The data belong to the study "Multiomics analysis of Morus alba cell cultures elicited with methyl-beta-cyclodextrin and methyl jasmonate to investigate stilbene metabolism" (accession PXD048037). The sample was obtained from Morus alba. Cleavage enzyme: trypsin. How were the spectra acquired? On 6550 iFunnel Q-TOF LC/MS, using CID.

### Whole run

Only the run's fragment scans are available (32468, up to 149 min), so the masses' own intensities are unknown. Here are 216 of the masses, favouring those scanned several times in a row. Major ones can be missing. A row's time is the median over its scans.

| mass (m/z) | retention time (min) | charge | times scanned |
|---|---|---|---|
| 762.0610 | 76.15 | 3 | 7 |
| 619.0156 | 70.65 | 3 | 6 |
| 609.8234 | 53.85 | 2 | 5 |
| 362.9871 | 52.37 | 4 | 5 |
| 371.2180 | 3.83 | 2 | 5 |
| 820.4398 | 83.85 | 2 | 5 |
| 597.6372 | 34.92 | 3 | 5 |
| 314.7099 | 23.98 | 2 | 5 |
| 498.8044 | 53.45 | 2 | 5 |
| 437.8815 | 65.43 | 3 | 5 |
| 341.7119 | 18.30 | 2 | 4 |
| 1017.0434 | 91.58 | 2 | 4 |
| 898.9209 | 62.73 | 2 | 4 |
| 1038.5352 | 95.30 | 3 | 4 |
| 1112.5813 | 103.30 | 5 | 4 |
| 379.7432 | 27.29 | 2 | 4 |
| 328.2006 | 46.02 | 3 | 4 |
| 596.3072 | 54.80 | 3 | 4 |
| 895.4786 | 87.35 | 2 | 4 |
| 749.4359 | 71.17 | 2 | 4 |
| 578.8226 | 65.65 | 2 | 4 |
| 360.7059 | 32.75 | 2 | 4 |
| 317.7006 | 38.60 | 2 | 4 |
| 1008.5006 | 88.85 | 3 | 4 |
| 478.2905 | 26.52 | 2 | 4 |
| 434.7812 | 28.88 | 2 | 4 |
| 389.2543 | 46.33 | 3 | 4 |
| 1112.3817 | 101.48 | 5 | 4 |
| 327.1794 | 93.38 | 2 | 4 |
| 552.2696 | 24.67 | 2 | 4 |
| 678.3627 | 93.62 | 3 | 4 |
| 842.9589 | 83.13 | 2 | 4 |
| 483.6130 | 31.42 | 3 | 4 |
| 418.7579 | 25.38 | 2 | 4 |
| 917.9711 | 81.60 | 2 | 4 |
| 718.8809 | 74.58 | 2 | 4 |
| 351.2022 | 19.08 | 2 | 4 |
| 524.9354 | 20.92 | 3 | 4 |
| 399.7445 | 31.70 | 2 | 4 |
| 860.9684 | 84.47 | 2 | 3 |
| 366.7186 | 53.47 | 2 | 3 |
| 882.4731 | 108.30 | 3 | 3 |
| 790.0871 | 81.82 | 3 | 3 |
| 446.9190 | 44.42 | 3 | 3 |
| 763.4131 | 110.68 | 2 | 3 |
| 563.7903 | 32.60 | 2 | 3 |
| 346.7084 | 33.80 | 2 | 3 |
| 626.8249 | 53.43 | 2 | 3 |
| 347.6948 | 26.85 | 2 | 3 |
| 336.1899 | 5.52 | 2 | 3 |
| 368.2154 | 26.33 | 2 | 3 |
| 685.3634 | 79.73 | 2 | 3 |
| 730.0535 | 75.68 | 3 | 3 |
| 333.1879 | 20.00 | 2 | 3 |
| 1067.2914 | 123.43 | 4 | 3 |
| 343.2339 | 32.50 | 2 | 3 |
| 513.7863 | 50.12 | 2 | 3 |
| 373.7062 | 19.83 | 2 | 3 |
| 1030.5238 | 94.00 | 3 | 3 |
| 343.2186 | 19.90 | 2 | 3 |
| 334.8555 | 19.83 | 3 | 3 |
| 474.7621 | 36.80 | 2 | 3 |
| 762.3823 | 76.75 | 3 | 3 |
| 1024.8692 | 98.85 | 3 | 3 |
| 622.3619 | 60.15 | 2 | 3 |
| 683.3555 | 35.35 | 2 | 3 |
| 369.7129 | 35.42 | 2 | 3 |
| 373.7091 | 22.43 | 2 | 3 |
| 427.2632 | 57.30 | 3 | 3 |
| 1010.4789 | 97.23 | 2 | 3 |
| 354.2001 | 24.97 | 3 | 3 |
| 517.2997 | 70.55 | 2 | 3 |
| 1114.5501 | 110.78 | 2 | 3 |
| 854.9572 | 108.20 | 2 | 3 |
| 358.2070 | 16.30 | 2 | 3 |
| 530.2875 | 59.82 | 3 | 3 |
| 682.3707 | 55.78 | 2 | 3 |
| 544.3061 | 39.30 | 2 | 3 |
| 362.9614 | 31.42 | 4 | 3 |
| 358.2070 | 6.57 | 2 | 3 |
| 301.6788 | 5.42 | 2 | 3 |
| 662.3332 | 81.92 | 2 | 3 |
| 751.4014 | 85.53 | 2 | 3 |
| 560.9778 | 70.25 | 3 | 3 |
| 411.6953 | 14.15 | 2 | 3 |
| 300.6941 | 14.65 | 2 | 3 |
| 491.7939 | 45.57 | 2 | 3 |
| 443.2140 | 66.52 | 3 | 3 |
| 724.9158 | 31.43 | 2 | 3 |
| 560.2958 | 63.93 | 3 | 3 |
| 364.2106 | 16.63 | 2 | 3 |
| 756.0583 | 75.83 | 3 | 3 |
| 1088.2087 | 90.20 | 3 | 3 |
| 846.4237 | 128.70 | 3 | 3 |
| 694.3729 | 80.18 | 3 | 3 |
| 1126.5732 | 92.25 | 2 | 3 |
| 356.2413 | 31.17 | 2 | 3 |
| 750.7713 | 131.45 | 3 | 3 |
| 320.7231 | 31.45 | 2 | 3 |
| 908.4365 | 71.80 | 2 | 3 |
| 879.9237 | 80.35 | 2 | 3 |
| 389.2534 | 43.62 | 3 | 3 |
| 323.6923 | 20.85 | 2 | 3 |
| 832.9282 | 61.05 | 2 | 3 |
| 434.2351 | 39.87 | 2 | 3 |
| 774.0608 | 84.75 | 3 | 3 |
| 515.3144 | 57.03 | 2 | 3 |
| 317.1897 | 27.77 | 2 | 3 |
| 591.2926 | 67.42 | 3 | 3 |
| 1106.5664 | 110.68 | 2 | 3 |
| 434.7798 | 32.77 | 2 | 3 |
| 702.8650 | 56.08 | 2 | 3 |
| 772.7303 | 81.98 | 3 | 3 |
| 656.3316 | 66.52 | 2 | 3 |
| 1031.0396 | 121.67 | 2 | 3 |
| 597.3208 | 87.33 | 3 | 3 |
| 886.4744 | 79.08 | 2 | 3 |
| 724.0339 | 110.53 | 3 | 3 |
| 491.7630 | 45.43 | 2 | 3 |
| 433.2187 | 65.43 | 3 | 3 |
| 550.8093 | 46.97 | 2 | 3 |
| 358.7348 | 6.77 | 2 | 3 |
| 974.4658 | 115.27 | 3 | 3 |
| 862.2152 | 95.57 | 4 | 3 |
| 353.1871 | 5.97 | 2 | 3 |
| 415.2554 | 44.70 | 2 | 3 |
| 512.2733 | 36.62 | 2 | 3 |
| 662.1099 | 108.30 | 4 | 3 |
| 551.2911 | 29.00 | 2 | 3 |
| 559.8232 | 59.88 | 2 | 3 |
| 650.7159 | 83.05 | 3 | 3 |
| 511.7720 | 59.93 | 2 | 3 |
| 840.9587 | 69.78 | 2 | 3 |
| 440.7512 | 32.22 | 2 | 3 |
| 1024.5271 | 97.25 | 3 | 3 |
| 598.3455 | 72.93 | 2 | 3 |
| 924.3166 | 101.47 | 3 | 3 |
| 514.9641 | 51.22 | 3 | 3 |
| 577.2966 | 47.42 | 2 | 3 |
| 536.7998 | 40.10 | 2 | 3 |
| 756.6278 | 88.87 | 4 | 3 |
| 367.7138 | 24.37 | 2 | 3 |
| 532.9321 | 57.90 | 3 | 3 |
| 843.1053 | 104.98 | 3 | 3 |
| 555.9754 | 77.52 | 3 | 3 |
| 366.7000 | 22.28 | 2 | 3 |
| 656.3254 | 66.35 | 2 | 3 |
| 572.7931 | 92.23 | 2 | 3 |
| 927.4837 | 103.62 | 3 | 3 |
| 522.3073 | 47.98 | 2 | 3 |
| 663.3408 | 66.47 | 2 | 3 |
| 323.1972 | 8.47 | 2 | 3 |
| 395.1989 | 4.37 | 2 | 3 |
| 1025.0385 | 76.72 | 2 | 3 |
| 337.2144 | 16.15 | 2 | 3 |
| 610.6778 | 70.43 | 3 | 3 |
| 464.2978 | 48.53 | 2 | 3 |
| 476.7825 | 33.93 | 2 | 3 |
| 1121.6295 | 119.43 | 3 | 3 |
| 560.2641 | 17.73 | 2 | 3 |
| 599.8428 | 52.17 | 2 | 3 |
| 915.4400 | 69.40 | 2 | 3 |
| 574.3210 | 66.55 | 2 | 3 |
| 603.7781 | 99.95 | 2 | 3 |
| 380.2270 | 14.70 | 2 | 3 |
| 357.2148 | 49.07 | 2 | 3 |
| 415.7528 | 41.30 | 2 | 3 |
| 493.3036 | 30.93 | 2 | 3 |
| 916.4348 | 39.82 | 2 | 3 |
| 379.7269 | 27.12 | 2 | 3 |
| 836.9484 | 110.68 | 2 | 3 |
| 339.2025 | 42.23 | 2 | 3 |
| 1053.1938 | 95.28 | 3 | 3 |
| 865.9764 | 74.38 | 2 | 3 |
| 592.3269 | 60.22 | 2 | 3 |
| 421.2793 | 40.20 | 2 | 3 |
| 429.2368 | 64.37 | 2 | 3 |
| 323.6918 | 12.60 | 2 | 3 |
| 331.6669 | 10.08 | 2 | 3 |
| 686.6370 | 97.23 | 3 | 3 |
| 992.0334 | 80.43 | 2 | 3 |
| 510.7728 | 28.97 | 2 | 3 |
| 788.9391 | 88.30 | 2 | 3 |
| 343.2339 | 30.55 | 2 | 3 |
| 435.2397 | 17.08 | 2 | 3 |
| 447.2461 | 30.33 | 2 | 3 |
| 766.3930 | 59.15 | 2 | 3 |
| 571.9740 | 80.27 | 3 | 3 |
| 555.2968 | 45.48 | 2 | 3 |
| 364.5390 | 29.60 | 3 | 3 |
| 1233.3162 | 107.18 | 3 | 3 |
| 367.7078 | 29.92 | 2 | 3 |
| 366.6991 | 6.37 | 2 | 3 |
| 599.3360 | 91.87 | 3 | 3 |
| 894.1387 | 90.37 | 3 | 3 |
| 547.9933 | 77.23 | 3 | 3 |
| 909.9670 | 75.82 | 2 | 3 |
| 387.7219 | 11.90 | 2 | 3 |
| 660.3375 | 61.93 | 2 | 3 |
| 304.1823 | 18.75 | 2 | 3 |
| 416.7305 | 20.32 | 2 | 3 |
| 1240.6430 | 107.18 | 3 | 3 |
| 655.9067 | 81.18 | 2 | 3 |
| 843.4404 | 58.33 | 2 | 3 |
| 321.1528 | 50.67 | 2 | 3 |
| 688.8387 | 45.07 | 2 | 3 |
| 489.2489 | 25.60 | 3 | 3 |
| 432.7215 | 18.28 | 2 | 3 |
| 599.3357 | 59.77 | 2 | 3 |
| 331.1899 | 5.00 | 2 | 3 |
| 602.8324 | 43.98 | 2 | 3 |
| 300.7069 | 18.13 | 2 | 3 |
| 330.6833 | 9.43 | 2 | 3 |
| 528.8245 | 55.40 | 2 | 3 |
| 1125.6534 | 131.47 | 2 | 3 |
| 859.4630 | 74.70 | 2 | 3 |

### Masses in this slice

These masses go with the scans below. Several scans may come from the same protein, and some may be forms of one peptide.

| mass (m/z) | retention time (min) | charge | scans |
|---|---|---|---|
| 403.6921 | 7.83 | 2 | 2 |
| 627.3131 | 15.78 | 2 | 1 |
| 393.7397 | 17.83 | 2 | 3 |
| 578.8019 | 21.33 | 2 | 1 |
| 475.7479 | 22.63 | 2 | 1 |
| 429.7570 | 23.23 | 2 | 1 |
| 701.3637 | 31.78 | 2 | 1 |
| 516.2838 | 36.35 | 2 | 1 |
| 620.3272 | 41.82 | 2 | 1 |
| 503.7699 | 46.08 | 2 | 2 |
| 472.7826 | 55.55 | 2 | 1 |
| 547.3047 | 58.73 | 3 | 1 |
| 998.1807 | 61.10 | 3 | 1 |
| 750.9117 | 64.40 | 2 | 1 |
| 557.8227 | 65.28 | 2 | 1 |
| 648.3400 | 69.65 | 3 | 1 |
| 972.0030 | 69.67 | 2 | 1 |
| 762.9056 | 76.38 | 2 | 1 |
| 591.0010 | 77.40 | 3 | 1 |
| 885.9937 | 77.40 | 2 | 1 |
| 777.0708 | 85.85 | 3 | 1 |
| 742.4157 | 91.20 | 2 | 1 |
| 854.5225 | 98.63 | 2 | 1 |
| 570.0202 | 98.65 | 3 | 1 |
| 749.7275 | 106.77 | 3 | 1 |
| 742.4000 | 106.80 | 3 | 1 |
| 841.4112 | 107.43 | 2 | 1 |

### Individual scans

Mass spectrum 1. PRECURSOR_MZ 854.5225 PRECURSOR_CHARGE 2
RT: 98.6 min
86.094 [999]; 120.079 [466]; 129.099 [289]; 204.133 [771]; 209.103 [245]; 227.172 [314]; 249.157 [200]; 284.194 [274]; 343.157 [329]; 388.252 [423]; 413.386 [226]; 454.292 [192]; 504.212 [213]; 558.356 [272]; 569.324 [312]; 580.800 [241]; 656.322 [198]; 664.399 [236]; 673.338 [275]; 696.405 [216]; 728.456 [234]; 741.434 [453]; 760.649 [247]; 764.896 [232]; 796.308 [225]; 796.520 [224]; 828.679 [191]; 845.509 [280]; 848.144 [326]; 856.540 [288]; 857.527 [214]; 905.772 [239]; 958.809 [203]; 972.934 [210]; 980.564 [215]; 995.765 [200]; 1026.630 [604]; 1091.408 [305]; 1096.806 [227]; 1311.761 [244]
Assignment: ILGLGDLGIQGIGIAIGK
Certainty: 0.99
From: Malic enzyme (L484_023897, W9RFX4, Morus notabilis)
Fragment assignments: Imm-L/I at 86.094, y2 at 204.133, b2 at 227.172, b3 at 284.194, internal GLGD at 343.157, y4 at 388.252, b5 at 454.292, y6 at 558.356, b6 at 569.324, b7-H2O at 664.399, y8 at 728.456, y16 2+ at 741.434, parent-H2O 2+ at 845.509, b10 at 980.564, y11 at 1026.630, y14 at 1311.761

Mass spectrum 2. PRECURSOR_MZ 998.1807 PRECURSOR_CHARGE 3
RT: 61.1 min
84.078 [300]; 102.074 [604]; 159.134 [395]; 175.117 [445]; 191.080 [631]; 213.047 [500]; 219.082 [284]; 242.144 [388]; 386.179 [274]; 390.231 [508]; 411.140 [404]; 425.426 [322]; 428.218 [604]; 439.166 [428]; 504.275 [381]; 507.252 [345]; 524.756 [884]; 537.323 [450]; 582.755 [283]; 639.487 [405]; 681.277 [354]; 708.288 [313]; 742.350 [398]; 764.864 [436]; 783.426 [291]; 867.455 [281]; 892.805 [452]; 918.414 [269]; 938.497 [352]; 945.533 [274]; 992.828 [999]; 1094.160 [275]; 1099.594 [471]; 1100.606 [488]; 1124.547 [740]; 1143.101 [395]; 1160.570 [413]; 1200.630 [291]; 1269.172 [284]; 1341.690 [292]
Assignment: SMTHHNVGALVVVNSEEDKSIAGIVTER
Certainty: 0.90
From: CBS domain-containing protein CBSX3 (L484_022685, W9R5S5, Morus notabilis)
Fragment assignments: y1 at 175.117, b2 at 219.082, y4 at 504.275, b10 2+ at 524.756, y10 2+ at 537.323, b6 at 708.288, y9 at 945.533, b21 2+ at 1124.547, y22 2+ at 1143.101

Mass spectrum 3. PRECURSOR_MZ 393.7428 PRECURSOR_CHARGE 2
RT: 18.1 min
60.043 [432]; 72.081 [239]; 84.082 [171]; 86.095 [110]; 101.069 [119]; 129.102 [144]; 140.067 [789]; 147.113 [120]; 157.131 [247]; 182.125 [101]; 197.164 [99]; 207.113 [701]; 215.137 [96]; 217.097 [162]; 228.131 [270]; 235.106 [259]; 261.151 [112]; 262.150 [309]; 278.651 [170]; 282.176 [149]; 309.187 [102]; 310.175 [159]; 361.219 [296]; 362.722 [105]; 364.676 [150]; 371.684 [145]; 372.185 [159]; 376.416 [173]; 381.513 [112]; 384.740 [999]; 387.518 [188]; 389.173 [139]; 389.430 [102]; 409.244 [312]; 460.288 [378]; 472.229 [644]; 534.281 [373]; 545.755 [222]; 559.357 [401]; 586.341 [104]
Assignment: QVVVVSR
Certainty: 0.90
From: NADP-dependent alkenal double bond reductase P2 (L484_020362, W9S476, Morus notabilis)
Fragment assignments: Imm-S at 60.043, Imm-V at 72.081, b2 at 228.131, y2 at 262.150, b3-H2O at 309.187, b3-NH3 at 310.175, y3 at 361.219, parent-H2O 2+ at 384.740, b4-NH3 at 409.244, y4 at 460.288, y5 at 559.357

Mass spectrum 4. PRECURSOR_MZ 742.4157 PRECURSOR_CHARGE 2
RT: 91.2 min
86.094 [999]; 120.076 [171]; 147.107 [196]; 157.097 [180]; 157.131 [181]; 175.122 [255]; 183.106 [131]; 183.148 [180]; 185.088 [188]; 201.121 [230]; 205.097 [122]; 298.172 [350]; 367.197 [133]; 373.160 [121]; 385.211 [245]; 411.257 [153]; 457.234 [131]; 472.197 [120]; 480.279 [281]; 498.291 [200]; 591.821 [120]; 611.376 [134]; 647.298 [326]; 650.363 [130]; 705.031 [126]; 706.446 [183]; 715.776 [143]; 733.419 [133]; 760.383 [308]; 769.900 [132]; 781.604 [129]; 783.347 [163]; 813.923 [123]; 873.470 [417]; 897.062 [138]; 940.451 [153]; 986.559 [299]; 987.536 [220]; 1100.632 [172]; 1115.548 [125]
Assignment: SPLSIIILDDIER
Certainty: 0.90
From: Vesicle-fusing ATPase (L484_014510, W9S6Y9, Morus notabilis)
Fragment assignments: Imm-L/I at 86.094, a2 at 157.097, y1 at 175.122, b3 at 298.172, b4-H2O at 367.197, b4 at 385.211, b5-H2O at 480.279, b5 at 498.291, b6 at 611.376, y5 at 647.298, b7-H2O at 706.446, parent-H2O 2+ at 733.419, y6 at 760.383, y7 at 873.470, y8 at 986.559

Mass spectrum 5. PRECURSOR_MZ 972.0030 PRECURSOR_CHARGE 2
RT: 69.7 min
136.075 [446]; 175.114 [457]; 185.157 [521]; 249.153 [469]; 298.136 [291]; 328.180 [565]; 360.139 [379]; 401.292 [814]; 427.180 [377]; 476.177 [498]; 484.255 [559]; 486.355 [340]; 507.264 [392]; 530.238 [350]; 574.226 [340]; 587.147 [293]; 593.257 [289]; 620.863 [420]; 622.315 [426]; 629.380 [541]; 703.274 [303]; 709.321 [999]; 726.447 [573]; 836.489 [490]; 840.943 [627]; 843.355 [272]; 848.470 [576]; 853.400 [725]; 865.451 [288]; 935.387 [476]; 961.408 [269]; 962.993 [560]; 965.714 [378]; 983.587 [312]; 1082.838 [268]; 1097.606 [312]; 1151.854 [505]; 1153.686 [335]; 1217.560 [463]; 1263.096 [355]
Assignment: (ac)-ATTEEESAVKEPLDLIR
Certainty: 0.90
From: Sm domain-containing protein (L484_016776, W9S4C7, Morus notabilis)
Fragment assignments: b3-H2O at 298.136, internal TEE at 360.139, y3 at 401.292, b4-H2O at 427.180, b5 at 574.226, y11 2+ at 620.863, b6 at 703.274, y6 at 726.447, parent-H2O 2+ at 962.993, y8 at 983.587, y10 at 1153.686, b11 at 1217.560

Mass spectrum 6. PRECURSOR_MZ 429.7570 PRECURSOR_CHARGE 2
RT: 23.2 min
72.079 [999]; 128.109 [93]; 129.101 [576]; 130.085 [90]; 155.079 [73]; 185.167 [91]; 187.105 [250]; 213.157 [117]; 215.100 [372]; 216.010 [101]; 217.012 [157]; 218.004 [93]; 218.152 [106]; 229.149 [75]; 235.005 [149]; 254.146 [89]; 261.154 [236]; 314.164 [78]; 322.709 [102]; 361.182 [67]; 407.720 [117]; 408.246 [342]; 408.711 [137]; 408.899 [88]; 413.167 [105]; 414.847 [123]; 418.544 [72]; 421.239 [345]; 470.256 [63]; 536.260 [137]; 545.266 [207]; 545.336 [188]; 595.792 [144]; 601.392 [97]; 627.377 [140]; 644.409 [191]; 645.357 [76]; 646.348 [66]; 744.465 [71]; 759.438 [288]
Assignment: VDVK(carb)LNK
Certainty: 0.85
From: 60S ribosomal protein L31 (L484_005476, W9QLF2, Morus notabilis)
Fragment assignments: Imm-V at 72.079, y1-H2O at 129.101, y1-NH3 at 130.085, a2 at 187.105, b2 at 215.100, y2 at 261.154, y5 2+ at 322.709, parent-NH3 2+ at 421.239, y4 at 545.336, y5-NH3 at 627.377, y5 at 644.409, y6 at 759.438

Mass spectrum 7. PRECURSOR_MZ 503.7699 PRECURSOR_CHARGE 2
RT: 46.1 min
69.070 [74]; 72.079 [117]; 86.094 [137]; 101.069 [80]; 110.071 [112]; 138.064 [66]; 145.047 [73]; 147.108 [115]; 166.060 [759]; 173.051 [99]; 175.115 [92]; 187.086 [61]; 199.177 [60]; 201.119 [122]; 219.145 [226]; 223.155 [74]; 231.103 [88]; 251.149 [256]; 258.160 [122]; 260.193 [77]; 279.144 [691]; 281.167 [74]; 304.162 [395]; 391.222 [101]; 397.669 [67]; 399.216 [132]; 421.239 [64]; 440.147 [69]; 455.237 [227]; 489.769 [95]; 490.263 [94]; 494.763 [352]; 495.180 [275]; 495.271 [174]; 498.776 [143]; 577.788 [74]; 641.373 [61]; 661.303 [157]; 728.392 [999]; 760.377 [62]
Assignment: none found

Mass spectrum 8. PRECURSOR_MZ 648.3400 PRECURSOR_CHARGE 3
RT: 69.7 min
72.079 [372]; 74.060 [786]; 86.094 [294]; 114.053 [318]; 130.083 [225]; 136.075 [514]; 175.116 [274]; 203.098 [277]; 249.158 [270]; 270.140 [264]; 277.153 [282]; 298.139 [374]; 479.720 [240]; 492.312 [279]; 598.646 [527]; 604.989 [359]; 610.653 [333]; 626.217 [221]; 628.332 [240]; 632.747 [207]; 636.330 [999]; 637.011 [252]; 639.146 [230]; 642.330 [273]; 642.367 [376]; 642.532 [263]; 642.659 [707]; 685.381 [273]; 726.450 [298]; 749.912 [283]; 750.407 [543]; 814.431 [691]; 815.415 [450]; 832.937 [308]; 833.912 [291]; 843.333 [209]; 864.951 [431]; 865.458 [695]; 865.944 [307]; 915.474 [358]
Assignment: (ac)-ATTEEESAVKEPLDLIR
Certainty: 0.90
From: Sm domain-containing protein (L484_016776, W9S4C7, Morus notabilis)
Fragment assignments: Imm-V at 72.079, Imm-T at 74.060, Imm-L/I at 86.094, b1 at 114.053, y1 at 175.116, b3-H2O at 298.139, y16 3+ at 610.653, parent-H2O 3+ at 642.330, parent-NH3 3+ at 642.659, y12 2+ at 685.381, y6 at 726.450, y13 2+ at 749.912, y14 2+ at 814.431, b8-H2O at 843.333, y15 2+ at 864.951, y15 2+ iso1 at 865.458, y16 2+ at 915.474

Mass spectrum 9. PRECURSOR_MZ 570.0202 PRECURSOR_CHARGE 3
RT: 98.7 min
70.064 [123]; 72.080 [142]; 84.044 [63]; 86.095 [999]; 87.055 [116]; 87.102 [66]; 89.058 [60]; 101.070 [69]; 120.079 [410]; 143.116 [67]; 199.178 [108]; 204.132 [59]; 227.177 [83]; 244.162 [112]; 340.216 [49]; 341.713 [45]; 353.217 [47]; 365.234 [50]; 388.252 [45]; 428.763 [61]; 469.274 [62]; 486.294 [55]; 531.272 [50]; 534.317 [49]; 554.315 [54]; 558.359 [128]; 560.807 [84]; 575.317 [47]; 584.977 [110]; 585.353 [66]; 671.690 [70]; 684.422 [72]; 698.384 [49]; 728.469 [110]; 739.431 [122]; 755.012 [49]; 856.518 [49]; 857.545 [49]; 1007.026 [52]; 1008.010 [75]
The same neutral mass as scan 1, in a different charge state and at about the same time. The peaks in common include scan 1's b2, y2, y4, y6 and y8.
Assignment: ILGLGDLGIQGIGIAIGK
Certainty: 0.90
From: Malic enzyme (L484_023897, W9RFX4, Morus notabilis)
Fragment assignments: Imm-Q-NH3 at 84.044, Imm-L/I at 86.095, Imm-Q at 101.070, a2 at 199.178, y2 at 204.132, b2 at 227.177, y4 at 388.252, y9 2+ at 428.763, y6 at 558.359, y8 at 728.469, b8 at 739.431, y9 at 856.518

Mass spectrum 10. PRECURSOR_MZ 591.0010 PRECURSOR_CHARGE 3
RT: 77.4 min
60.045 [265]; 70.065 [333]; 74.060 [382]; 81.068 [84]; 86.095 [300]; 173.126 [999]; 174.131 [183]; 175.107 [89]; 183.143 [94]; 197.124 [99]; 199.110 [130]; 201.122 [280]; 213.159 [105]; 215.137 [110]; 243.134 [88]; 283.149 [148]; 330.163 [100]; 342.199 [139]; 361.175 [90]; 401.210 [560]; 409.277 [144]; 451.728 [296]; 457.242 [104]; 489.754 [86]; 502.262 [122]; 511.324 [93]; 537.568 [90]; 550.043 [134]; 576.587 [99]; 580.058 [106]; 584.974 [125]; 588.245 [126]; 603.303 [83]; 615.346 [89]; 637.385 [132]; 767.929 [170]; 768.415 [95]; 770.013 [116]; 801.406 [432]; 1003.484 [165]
Assignment: SIELVLLTTPTTPTER
Certainty: 0.90
From: Indole-3-glycerol phosphate lyase (L484_012558, W9QCL1, Morus notabilis)
Fragment assignments: a1 at 60.045, Imm-P at 70.065, Imm-T at 74.060, Imm-L/I at 86.095, a2 at 173.126, a2 iso1 at 174.131, b2 at 201.122, internal LV at 213.159, internal LT at 215.137, internal IE at 243.134, b3 at 330.163, internal ELV at 342.199, y7 2+ at 401.210, y8 2+ at 451.728, y4 at 502.262, y5 at 603.303, y11 2+ at 615.346, b6-H2O at 637.385, y7 at 801.406, y9 at 1003.484

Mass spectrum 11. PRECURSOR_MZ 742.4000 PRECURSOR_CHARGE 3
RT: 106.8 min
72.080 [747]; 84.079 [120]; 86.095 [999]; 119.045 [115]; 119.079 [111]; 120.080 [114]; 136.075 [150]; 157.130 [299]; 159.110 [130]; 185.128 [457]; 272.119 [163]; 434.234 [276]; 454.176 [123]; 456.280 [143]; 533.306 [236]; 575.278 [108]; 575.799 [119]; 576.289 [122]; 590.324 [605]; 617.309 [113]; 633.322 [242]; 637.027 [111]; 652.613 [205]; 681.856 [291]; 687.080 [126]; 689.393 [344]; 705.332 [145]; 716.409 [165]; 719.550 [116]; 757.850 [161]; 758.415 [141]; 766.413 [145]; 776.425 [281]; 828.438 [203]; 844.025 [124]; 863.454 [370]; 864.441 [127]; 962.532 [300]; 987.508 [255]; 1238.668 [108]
Assignment: AIVEAAEGFVYLVSSVGVTGTR
Certainty: 0.90
From: Indole-3-glycerol phosphate lyase (L484_012558, W9QCL1, Morus notabilis)
Fragment assignments: Imm-V at 72.080, Imm-L/I at 86.095, Imm-F at 120.080, Imm-Y at 136.075, b2 at 185.128, y4 at 434.234, y5 at 533.306, y6 at 590.324, y7 at 689.393, y8-H2O at 758.415, y8 at 776.425, y9 at 863.454, y10 at 962.532, b10 at 987.508, y12 at 1238.668

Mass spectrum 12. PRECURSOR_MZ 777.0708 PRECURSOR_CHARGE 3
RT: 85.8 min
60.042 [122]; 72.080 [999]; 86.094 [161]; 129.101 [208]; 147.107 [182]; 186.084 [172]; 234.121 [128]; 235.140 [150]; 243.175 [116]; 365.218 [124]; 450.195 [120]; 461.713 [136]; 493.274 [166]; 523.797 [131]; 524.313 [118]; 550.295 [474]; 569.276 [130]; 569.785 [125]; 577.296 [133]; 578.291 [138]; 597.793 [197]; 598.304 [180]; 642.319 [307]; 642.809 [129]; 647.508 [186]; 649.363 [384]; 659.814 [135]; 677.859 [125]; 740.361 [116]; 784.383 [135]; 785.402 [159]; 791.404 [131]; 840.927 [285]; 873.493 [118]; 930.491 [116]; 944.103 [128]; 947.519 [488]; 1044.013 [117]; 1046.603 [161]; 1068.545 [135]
Assignment: KGEYVYVSAASGAVGQLVGQFAK
Certainty: 0.90
From: NADP-dependent alkenal double bond reductase P2 (L484_020362, W9S476, Morus notabilis)
Fragment assignments: Imm-V at 72.080, Imm-L/I at 86.094, y1-H2O at 129.101, y3 at 365.218, y4 at 493.274, y10 2+ at 523.797, y5 at 550.295, b11-H2O 2+ at 569.276, b11-NH3 2+ at 569.785, b5 at 577.296, b11 2+ at 578.291, b12-H2O 2+ at 597.793, b13 2+ at 642.319, y6 at 649.363, b6 at 740.361, b16 2+ at 784.383, b17 2+ at 840.927, y8-NH3 at 873.493, y9-NH3 at 930.491, y9 at 947.519, y10 at 1046.603, b10 at 1068.545

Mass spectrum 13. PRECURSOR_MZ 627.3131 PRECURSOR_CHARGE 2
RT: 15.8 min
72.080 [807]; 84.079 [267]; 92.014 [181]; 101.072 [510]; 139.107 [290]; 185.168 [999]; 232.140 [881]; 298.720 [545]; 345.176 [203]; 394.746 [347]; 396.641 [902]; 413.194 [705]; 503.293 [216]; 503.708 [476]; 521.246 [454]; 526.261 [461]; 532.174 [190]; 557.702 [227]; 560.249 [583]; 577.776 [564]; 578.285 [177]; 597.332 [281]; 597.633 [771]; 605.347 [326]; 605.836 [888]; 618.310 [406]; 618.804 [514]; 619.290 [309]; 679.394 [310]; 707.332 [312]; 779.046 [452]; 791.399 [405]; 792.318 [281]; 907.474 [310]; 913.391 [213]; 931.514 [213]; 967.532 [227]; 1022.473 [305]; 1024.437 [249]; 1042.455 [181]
Assignment: VLQDNHSIDGR
Certainty: 0.90
From: Uncharacterized RNA-binding protein (L484_003718, W9S372, Morus notabilis)
Fragment assignments: Imm-V at 72.080, Imm-Q at 101.072, a2 at 185.168, y2 at 232.140, b6-H2O 2+ at 345.176, y9 2+ at 521.246, y10 2+ at 577.776, parent-H2O 2+ at 618.310, parent-NH3 2+ at 618.804, b8 at 907.474, b9 at 1022.473, y9-NH3 at 1024.437

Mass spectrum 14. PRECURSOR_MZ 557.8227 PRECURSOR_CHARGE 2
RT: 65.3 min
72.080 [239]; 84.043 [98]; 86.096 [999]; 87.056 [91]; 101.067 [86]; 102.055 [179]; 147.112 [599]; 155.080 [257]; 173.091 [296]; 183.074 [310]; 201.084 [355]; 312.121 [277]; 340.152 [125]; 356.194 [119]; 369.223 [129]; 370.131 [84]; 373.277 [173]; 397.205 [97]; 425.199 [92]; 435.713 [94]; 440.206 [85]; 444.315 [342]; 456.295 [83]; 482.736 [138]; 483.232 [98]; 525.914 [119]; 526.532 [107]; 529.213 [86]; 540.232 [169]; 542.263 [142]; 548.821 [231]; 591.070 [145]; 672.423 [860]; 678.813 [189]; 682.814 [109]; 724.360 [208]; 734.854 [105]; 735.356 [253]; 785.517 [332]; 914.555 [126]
Assignment: EAELDIALIK
Certainty: 0.99
From: fructokinase (L484_002798, W9SXQ4, Morus notabilis)
Fragment assignments: Imm-E-H2O at 84.043, Imm-L/I at 86.096, a1 at 102.055, y1 at 147.112, a2 at 173.091, b2-H2O at 183.074, b2 at 201.084, b3-H2O at 312.121, y3 at 373.277, b4-H2O at 425.199, y4 at 444.315, b5-H2O at 540.232, parent-H2O 2+ at 548.821, y6 at 672.423, b7-H2O at 724.360, y7 at 785.517, y8 at 914.555

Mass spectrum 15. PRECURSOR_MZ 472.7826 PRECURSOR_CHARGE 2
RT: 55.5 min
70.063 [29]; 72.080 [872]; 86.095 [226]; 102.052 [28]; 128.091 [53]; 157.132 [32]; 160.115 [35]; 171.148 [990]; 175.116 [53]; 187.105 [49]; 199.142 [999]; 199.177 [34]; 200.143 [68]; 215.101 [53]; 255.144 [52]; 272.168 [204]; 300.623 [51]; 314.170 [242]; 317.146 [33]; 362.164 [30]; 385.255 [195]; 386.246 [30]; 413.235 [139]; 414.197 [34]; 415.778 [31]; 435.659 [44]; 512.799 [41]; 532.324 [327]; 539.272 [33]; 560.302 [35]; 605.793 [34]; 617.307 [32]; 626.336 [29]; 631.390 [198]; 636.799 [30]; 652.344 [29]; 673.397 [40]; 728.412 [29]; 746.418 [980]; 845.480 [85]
Assignment: VVDVFIPR
Certainty: 0.99
From: Serine/arginine-rich splicing factor 2 (L484_021576, W9RSV8, Morus notabilis)
Fragment assignments: Imm-P at 70.063, Imm-V at 72.080, Imm-L/I at 86.095, a2 at 171.148, y1 at 175.116, internal VD-CO at 187.105, b2 at 199.142, internal VD at 215.101, y2-NH3 at 255.144, y2 at 272.168, b3 at 314.170, y3 at 385.255, b4 at 413.235, y4 at 532.324, b5 at 560.302, y5 at 631.390, b6 at 673.397, y6-H2O at 728.412, y6 at 746.418, y7 at 845.480

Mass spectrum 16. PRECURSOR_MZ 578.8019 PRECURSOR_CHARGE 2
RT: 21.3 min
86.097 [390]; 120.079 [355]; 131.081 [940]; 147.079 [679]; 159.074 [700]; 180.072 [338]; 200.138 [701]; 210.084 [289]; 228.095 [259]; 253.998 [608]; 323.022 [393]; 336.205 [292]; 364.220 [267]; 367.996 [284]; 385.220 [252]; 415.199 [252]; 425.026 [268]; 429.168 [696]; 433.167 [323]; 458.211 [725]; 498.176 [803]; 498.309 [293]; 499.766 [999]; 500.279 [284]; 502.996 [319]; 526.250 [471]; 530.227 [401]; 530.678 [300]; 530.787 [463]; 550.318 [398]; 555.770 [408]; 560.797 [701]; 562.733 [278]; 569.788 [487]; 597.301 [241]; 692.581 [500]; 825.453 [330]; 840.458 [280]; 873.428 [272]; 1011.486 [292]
Assignment: ASSADLNLTHK
Certainty: 0.98
From: Ureidoglycolate hydrolase (L484_016363, W9QEA9, Morus notabilis)
Fragment assignments: Imm-L/I at 86.097, a2 at 131.081, b2 at 159.074, b3-H2O at 228.095, y3 at 385.220, y4 at 498.309, y9 2+ at 499.766, parent-H2O 2+ at 569.788, y7 at 840.458, b9 at 873.428

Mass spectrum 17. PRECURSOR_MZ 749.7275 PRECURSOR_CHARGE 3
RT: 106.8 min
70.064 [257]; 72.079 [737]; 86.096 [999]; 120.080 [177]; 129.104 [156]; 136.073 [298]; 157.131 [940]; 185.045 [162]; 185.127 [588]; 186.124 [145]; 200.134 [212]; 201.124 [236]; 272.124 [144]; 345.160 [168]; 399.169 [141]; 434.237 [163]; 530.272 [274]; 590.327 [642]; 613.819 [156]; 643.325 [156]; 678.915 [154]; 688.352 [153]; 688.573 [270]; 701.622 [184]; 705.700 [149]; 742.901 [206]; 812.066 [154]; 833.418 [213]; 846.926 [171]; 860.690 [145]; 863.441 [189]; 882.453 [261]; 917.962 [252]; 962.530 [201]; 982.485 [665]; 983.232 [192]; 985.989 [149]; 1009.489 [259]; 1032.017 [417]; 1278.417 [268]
Relative to scan 11, the neutral mass is about 21.98 Da heavier. Shared peaks include scan 11's b2, y4, y6, y9 and y10. Shifted by that mass: scan 11's b10 to 1009.489.
Assignment: AIVEAAEGFVYLVSSVGVTGTR with a sodium ion in place of a proton (+21.982 Da); the site is not settled
Certainty: 0.90
From: Indole-3-glycerol phosphate lyase (L484_012558, W9QCL1, Morus notabilis)
Fragment assignments: Imm-V at 72.079, Imm-L/I at 86.096, Imm-F at 120.080, Imm-Y at 136.073, a2 at 157.131, b2 at 185.127, internal EAA at 272.124, y4 at 434.237, y6 at 590.327, y20 3+ at 688.352, y14 2+ at 742.901, y16 2+ at 846.926, y9 at 863.441, y17 2+ at 882.453, y18 2+ at 917.962, y10 at 962.530, y19 2+ at 982.485, b10 at 1009.489, y20 2+ at 1032.017

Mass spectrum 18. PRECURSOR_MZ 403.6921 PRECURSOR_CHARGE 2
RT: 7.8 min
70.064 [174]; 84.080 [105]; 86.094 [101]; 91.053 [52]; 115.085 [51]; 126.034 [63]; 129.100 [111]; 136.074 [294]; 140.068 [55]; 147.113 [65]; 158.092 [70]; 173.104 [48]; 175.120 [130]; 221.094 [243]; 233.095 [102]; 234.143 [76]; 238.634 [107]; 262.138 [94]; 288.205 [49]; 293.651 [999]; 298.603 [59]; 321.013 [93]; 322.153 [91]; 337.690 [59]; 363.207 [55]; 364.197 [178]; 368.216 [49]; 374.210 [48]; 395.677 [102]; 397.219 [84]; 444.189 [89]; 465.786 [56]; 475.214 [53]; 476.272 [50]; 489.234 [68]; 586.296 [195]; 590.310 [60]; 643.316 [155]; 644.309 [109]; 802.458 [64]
Assignment: YGPNAER
Certainty: 0.95
From: Serine/arginine-rich splicing factor 2 (L484_021576, W9RSV8, Morus notabilis)
Fragment assignments: Imm-P at 70.064, Imm-Y at 136.074, y1-NH3 at 158.092, y1 at 175.120, b2 at 221.094, y5 2+ at 293.651, y4 at 489.234, y5 at 586.296, y6 at 643.316

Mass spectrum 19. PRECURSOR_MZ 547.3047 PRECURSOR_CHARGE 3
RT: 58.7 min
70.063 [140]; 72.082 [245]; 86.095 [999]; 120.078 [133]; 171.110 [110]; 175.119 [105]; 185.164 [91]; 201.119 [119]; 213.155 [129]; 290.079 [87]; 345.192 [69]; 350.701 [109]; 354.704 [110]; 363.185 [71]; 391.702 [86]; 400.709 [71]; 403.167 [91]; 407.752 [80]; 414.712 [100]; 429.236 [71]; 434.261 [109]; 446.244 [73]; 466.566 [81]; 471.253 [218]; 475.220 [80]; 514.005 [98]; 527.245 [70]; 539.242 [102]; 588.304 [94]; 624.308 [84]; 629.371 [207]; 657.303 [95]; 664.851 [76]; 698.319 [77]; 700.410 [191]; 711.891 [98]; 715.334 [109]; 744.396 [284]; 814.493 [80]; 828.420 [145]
Assignment: IVVAGAGSAGIGVLNDAR
Certainty: 0.90
From: Malic enzyme (L484_023897, W9RFX4, Morus notabilis)
Fragment assignments: Imm-V at 72.082, Imm-L/I at 86.095, y1 at 175.119, a2 at 185.164, b2 at 213.155, y8 2+ at 429.236, y4 at 475.220, y5 at 588.304, y15 2+ at 664.851, y7 at 744.396

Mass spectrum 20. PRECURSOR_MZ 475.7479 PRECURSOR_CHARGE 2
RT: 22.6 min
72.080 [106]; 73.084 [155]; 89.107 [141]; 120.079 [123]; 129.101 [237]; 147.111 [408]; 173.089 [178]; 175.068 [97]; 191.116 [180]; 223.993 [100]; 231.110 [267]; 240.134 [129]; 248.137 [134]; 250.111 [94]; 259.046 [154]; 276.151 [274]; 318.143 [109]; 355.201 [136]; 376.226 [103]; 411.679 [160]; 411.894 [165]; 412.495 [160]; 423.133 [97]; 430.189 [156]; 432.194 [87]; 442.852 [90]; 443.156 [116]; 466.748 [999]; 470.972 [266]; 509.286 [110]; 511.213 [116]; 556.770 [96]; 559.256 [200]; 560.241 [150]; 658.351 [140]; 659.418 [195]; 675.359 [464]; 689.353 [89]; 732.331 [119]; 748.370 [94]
Assignment: QFSNVVEK
Certainty: 0.75
From: EF-hand domain-containing protein (L484_024582, W9S6W9, Morus notabilis), if the peptide is right
Fragment assignments: Imm-V at 72.080, Imm-F at 120.079, y1-H2O at 129.101, y1 at 147.111, a2 at 248.137, y2 at 276.151, parent-H2O 2+ at 466.748, b5-NH3 at 559.256, y6-NH3 at 658.351, b6 at 675.359

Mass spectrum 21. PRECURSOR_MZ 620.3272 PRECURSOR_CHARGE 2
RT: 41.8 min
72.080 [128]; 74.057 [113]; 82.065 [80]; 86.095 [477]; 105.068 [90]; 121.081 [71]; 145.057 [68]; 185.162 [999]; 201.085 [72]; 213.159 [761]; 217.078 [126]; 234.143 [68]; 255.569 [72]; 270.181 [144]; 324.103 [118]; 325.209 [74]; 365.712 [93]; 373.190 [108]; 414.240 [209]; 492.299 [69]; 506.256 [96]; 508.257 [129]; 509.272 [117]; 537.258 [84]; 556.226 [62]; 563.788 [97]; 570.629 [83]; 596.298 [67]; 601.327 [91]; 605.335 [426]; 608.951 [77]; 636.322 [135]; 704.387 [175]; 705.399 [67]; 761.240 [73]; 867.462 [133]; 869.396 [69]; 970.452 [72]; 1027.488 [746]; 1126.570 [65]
Assignment: LVGCYVVGSAGSK
Certainty: 0.99
From: a variant or close relative of NADP-dependent alkenal double bond reductase P2 (L484_020362, W9S476, Morus notabilis)
Fragment assignments: Imm-V at 72.080, Imm-L/I at 86.095, a2 at 185.162, b2 at 213.159, y2 at 234.143, b3 at 270.181, internal GCY at 324.103, b4 at 373.190, y6 at 506.256, y12 2+ at 563.788, y7 at 605.335, y8 at 704.387, y9 at 867.462, y10 at 970.452, y11 at 1027.488, y12 at 1126.570

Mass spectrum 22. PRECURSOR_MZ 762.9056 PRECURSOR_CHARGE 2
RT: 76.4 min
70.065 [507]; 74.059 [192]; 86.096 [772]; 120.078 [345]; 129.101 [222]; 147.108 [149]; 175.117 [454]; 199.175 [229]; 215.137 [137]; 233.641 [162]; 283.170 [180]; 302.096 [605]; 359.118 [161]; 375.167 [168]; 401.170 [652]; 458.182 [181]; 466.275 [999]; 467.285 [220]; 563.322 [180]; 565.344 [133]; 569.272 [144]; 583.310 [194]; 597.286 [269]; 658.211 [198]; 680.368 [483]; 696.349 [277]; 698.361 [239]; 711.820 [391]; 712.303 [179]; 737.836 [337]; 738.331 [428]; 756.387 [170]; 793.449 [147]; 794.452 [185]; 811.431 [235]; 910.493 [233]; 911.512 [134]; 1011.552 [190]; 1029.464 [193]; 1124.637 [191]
Assignment: (ac)-SDGVLTVLDGTHLR
Certainty: 0.99
From: EF-hand domain-containing protein (L484_024582, W9S6W9, Morus notabilis)
Fragment assignments: Imm-T at 74.059, Imm-L/I at 86.096, y1 at 175.117, b3 at 302.096, b4 at 401.170, b6-H2O at 597.286, b7-H2O at 696.349, y6 at 698.361, y7 at 811.431, y8 at 910.493, y9 at 1011.552, y10 at 1124.637
Probably co-isolated: VGEGDVAQC(cam)ISGFTALDVPPPR (3+, m/z 762.38): b5 at 458.182, y4 at 466.275, y5 at 565.344, y6 at 680.368, y7 at 793.449, b10 at 1029.464

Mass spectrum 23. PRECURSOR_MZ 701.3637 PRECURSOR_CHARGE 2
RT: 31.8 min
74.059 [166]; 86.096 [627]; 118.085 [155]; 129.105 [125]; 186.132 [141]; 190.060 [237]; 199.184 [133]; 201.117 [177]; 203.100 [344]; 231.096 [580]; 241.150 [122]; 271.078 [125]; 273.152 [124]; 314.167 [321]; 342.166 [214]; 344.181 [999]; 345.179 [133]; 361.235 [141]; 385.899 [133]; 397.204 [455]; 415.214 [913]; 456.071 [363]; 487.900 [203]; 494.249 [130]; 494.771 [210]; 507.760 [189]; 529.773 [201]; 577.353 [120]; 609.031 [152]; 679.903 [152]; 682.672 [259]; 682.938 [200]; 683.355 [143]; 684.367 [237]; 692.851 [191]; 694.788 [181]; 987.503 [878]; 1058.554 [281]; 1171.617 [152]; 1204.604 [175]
Assignment: TELAPDQASQTIK
Certainty: 0.90
From: EF-hand domain-containing protein (L484_024582, W9S6W9, Morus notabilis)
Fragment assignments: a1 at 74.059, Imm-L/I at 86.096, a2 at 203.100, b2 at 231.096, internal ELA at 314.167, b3 at 344.181, y3 at 361.235, b4-H2O at 397.204, b4 at 415.214, y9 2+ at 494.249, y10 2+ at 529.773, parent-NH3 2+ at 692.851, y9 at 987.503, y10 at 1058.554, y11 at 1171.617

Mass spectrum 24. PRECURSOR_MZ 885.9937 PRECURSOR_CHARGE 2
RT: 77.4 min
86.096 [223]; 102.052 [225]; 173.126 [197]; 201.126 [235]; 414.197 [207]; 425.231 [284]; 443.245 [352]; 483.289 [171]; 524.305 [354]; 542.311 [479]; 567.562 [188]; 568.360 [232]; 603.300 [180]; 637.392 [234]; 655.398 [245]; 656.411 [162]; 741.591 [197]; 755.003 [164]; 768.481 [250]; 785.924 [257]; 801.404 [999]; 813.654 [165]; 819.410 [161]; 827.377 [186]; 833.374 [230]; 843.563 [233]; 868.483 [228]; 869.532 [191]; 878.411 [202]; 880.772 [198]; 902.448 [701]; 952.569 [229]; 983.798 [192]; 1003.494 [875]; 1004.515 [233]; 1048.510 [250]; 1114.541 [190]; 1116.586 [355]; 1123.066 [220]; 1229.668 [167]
The same neutral mass as scan 10, in a different charge state and at about the same time. Shared peaks include scan 10's b2, y5, y7 and y9.
Assignment: SIELVLLTTPTTPTER
Certainty: 0.99
From: Indole-3-glycerol phosphate lyase (L484_012558, W9QCL1, Morus notabilis)
Fragment assignments: Imm-L/I at 86.096, a2 at 173.126, b2 at 201.126, b4-H2O at 425.231, b4 at 443.245, b5-H2O at 524.305, b5 at 542.311, y5 at 603.300, b6-H2O at 637.392, b6 at 655.398, b7 at 768.481, y14 2+ at 785.924, y7 at 801.404, b8 at 869.532, y8 at 902.448, b9-H2O at 952.569, y9 at 1003.494, y10 at 1116.586, y11 at 1229.668

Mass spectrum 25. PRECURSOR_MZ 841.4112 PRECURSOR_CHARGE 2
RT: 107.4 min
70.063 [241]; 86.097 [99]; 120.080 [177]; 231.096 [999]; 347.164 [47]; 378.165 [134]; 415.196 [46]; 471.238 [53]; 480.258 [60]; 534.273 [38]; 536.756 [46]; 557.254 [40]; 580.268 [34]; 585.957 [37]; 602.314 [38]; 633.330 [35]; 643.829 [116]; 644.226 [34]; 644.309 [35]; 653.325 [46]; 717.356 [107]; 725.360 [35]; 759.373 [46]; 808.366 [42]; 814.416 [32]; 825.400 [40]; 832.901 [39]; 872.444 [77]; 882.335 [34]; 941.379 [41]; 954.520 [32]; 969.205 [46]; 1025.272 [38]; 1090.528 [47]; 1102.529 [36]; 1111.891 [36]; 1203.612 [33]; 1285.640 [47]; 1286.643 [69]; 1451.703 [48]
Assignment: FPNSEALISMLTFPD
Certainty: 0.90
From: DUF985 domain-containing protein (L484_003545, W9R6A9, Morus notabilis)
Fragment assignments: Imm-P at 70.063, Imm-L/I at 86.097, Imm-F at 120.080, y2 at 231.096, y3 at 378.165, b7 at 759.373, parent-NH3 2+ at 832.901, b8 at 872.444, b10 at 1090.528, b11 at 1203.612, b12-H2O at 1286.643, b13 at 1451.703

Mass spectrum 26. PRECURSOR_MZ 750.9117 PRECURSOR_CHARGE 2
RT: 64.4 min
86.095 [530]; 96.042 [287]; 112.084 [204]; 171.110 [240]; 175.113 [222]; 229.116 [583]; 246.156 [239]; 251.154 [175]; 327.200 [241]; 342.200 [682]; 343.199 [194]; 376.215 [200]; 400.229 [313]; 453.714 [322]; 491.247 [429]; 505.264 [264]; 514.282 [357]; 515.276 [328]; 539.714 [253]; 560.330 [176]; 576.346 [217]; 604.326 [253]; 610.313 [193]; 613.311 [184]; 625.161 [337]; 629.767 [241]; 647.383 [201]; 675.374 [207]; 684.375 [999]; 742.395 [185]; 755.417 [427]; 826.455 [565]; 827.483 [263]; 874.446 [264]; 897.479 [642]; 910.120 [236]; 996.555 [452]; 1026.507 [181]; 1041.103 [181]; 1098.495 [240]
Assignment: LDLYVAAAGINPQR
Certainty: 0.99
From: Malic enzyme (L484_023897, W9RFX4, Morus notabilis)
Fragment assignments: Imm-L/I at 86.095, b2 at 229.116, b3 at 342.200, y3 at 400.229, internal DLYV at 491.247, b4 at 505.264, y4 at 514.282, b5 at 604.326, b6 at 675.374, y6 at 684.375, parent-NH3 2+ at 742.395, y7 at 755.417, y8 at 826.455, y9 at 897.479, y10 at 996.555

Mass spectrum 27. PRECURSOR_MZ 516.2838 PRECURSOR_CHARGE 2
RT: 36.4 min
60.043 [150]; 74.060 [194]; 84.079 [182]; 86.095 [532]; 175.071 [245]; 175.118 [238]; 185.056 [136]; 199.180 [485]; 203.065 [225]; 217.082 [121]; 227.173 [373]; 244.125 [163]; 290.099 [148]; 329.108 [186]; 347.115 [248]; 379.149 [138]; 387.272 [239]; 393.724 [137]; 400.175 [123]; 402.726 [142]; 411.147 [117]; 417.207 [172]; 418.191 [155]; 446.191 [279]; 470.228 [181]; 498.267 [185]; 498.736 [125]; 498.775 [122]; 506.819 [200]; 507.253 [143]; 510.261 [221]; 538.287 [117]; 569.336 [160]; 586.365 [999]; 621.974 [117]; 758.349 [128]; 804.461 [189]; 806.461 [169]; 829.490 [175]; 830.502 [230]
Assignment: DSSGVAQLVR
Certainty: 0.90
From: EF-hand domain-containing protein (L484_024582, W9S6W9, Morus notabilis)
Fragment assignments: Imm-L/I at 86.095, a2 at 175.071, y1 at 175.118, b2-H2O at 185.056, b2 at 203.065, b3 at 290.099, b4-H2O at 329.108, b4 at 347.115, y3 at 387.272, a5 at 418.191, b5 at 446.191, y5-NH3 at 569.336, y5 at 586.365, y8 at 829.490

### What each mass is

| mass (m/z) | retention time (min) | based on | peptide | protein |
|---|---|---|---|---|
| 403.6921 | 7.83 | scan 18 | YGPNAER | Serine/arginine-rich splicing factor 2 (W9RSV8) |
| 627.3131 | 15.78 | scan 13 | VLQDNHSIDGR | Uncharacterized RNA-binding protein (W9S372) |
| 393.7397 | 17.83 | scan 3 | QVVVVSR | NADP-dependent alkenal double bond reductase P2 (W9S476) |
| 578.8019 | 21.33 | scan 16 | ASSADLNLTHK | Ureidoglycolate hydrolase (W9QEA9) |
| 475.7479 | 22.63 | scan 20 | QFSNVVEK (uncertain) | EF-hand domain-containing protein (W9S6W9), if the peptide is right |
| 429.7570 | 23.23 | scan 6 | VDVK(carb)LNK | 60S ribosomal protein L31 (W9QLF2) |
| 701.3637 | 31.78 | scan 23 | TELAPDQASQTIK | EF-hand domain-containing protein (W9S6W9) |
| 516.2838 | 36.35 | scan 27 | DSSGVAQLVR | EF-hand domain-containing protein (W9S6W9) |
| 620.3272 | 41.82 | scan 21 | LVGCYVVGSAGSK | a variant or close relative of NADP-dependent alkenal double bond reductase P2 (W9S476) |
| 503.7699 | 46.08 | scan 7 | no label | - |
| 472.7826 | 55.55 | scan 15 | VVDVFIPR | Serine/arginine-rich splicing factor 2 (W9RSV8) |
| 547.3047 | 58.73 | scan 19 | IVVAGAGSAGIGVLNDAR | Malic enzyme (W9RFX4) |
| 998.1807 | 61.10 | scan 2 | SMTHHNVGALVVVNSEEDKSIAGIVTER | CBS domain-containing protein CBSX3 (W9R5S5) |
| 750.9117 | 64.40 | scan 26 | LDLYVAAAGINPQR | Malic enzyme (W9RFX4) |
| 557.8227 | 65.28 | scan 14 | EAELDIALIK | fructokinase (W9SXQ4) |
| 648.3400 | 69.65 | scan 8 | (ac)-ATTEEESAVKEPLDLIR | Sm domain-containing protein (W9S4C7) |
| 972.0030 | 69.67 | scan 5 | (ac)-ATTEEESAVKEPLDLIR | Sm domain-containing protein (W9S4C7) |
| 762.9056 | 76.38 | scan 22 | (ac)-SDGVLTVLDGTHLR | EF-hand domain-containing protein (W9S6W9) |
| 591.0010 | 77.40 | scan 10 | SIELVLLTTPTTPTER | Indole-3-glycerol phosphate lyase (W9QCL1) |
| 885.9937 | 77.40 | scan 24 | SIELVLLTTPTTPTER | Indole-3-glycerol phosphate lyase (W9QCL1) |
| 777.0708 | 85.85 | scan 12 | KGEYVYVSAASGAVGQLVGQFAK | NADP-dependent alkenal double bond reductase P2 (W9S476) |
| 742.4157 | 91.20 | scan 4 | SPLSIIILDDIER | Vesicle-fusing ATPase (W9S6Y9) |
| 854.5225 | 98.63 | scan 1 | ILGLGDLGIQGIGIAIGK | Malic enzyme (W9RFX4) |
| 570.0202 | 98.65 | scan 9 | ILGLGDLGIQGIGIAIGK | Malic enzyme (W9RFX4) |
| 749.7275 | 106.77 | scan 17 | AIVEAAEGFVYLVSSVGVTGTR and a sodium ion in place of a proton (+21.982 Da), position not fixed by the fragments | Indole-3-glycerol phosphate lyase (W9QCL1) |
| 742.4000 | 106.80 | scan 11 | AIVEAAEGFVYLVSSVGVTGTR | Indole-3-glycerol phosphate lyase (W9QCL1) |
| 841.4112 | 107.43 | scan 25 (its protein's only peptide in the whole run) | FPNSEALISMLTFPD | DUF985 domain-containing protein (W9R6A9) (rests on one peptide) |

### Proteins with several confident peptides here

- Scans 1, 9, 19 and 26: 3 peptides of Malic enzyme (L484_023897, W9RFX4, Morus notabilis). These scans cover residues 232-263 and 375-392 of its 658 residues.
- Scans 3, 12 and 21: 3 peptides of NADP-dependent alkenal double bond reductase P2 (L484_020362, W9S476, Morus notabilis) or of its close relatives.
- Scans 10, 11, 17 and 24: 2 peptides of Indole-3-glycerol phosphate lyase (L484_012558, W9QCL1, Morus notabilis). These scans cover residues 220-235 and 238-259 of its 339 residues.
- Scans 15 and 18: 2 peptides of Serine/arginine-rich splicing factor 2 (L484_021576, W9RSV8, Morus notabilis). These scans cover residues 42-49 and 94-100 of its 295 residues.
- Scans 22, 23 and 27: 3 peptides of EF-hand domain-containing protein (L484_024582, W9S6W9, Morus notabilis). These scans cover residues 2-15, 74-86 and 229-238 of its 310 residues. Scan 20 may belong here too.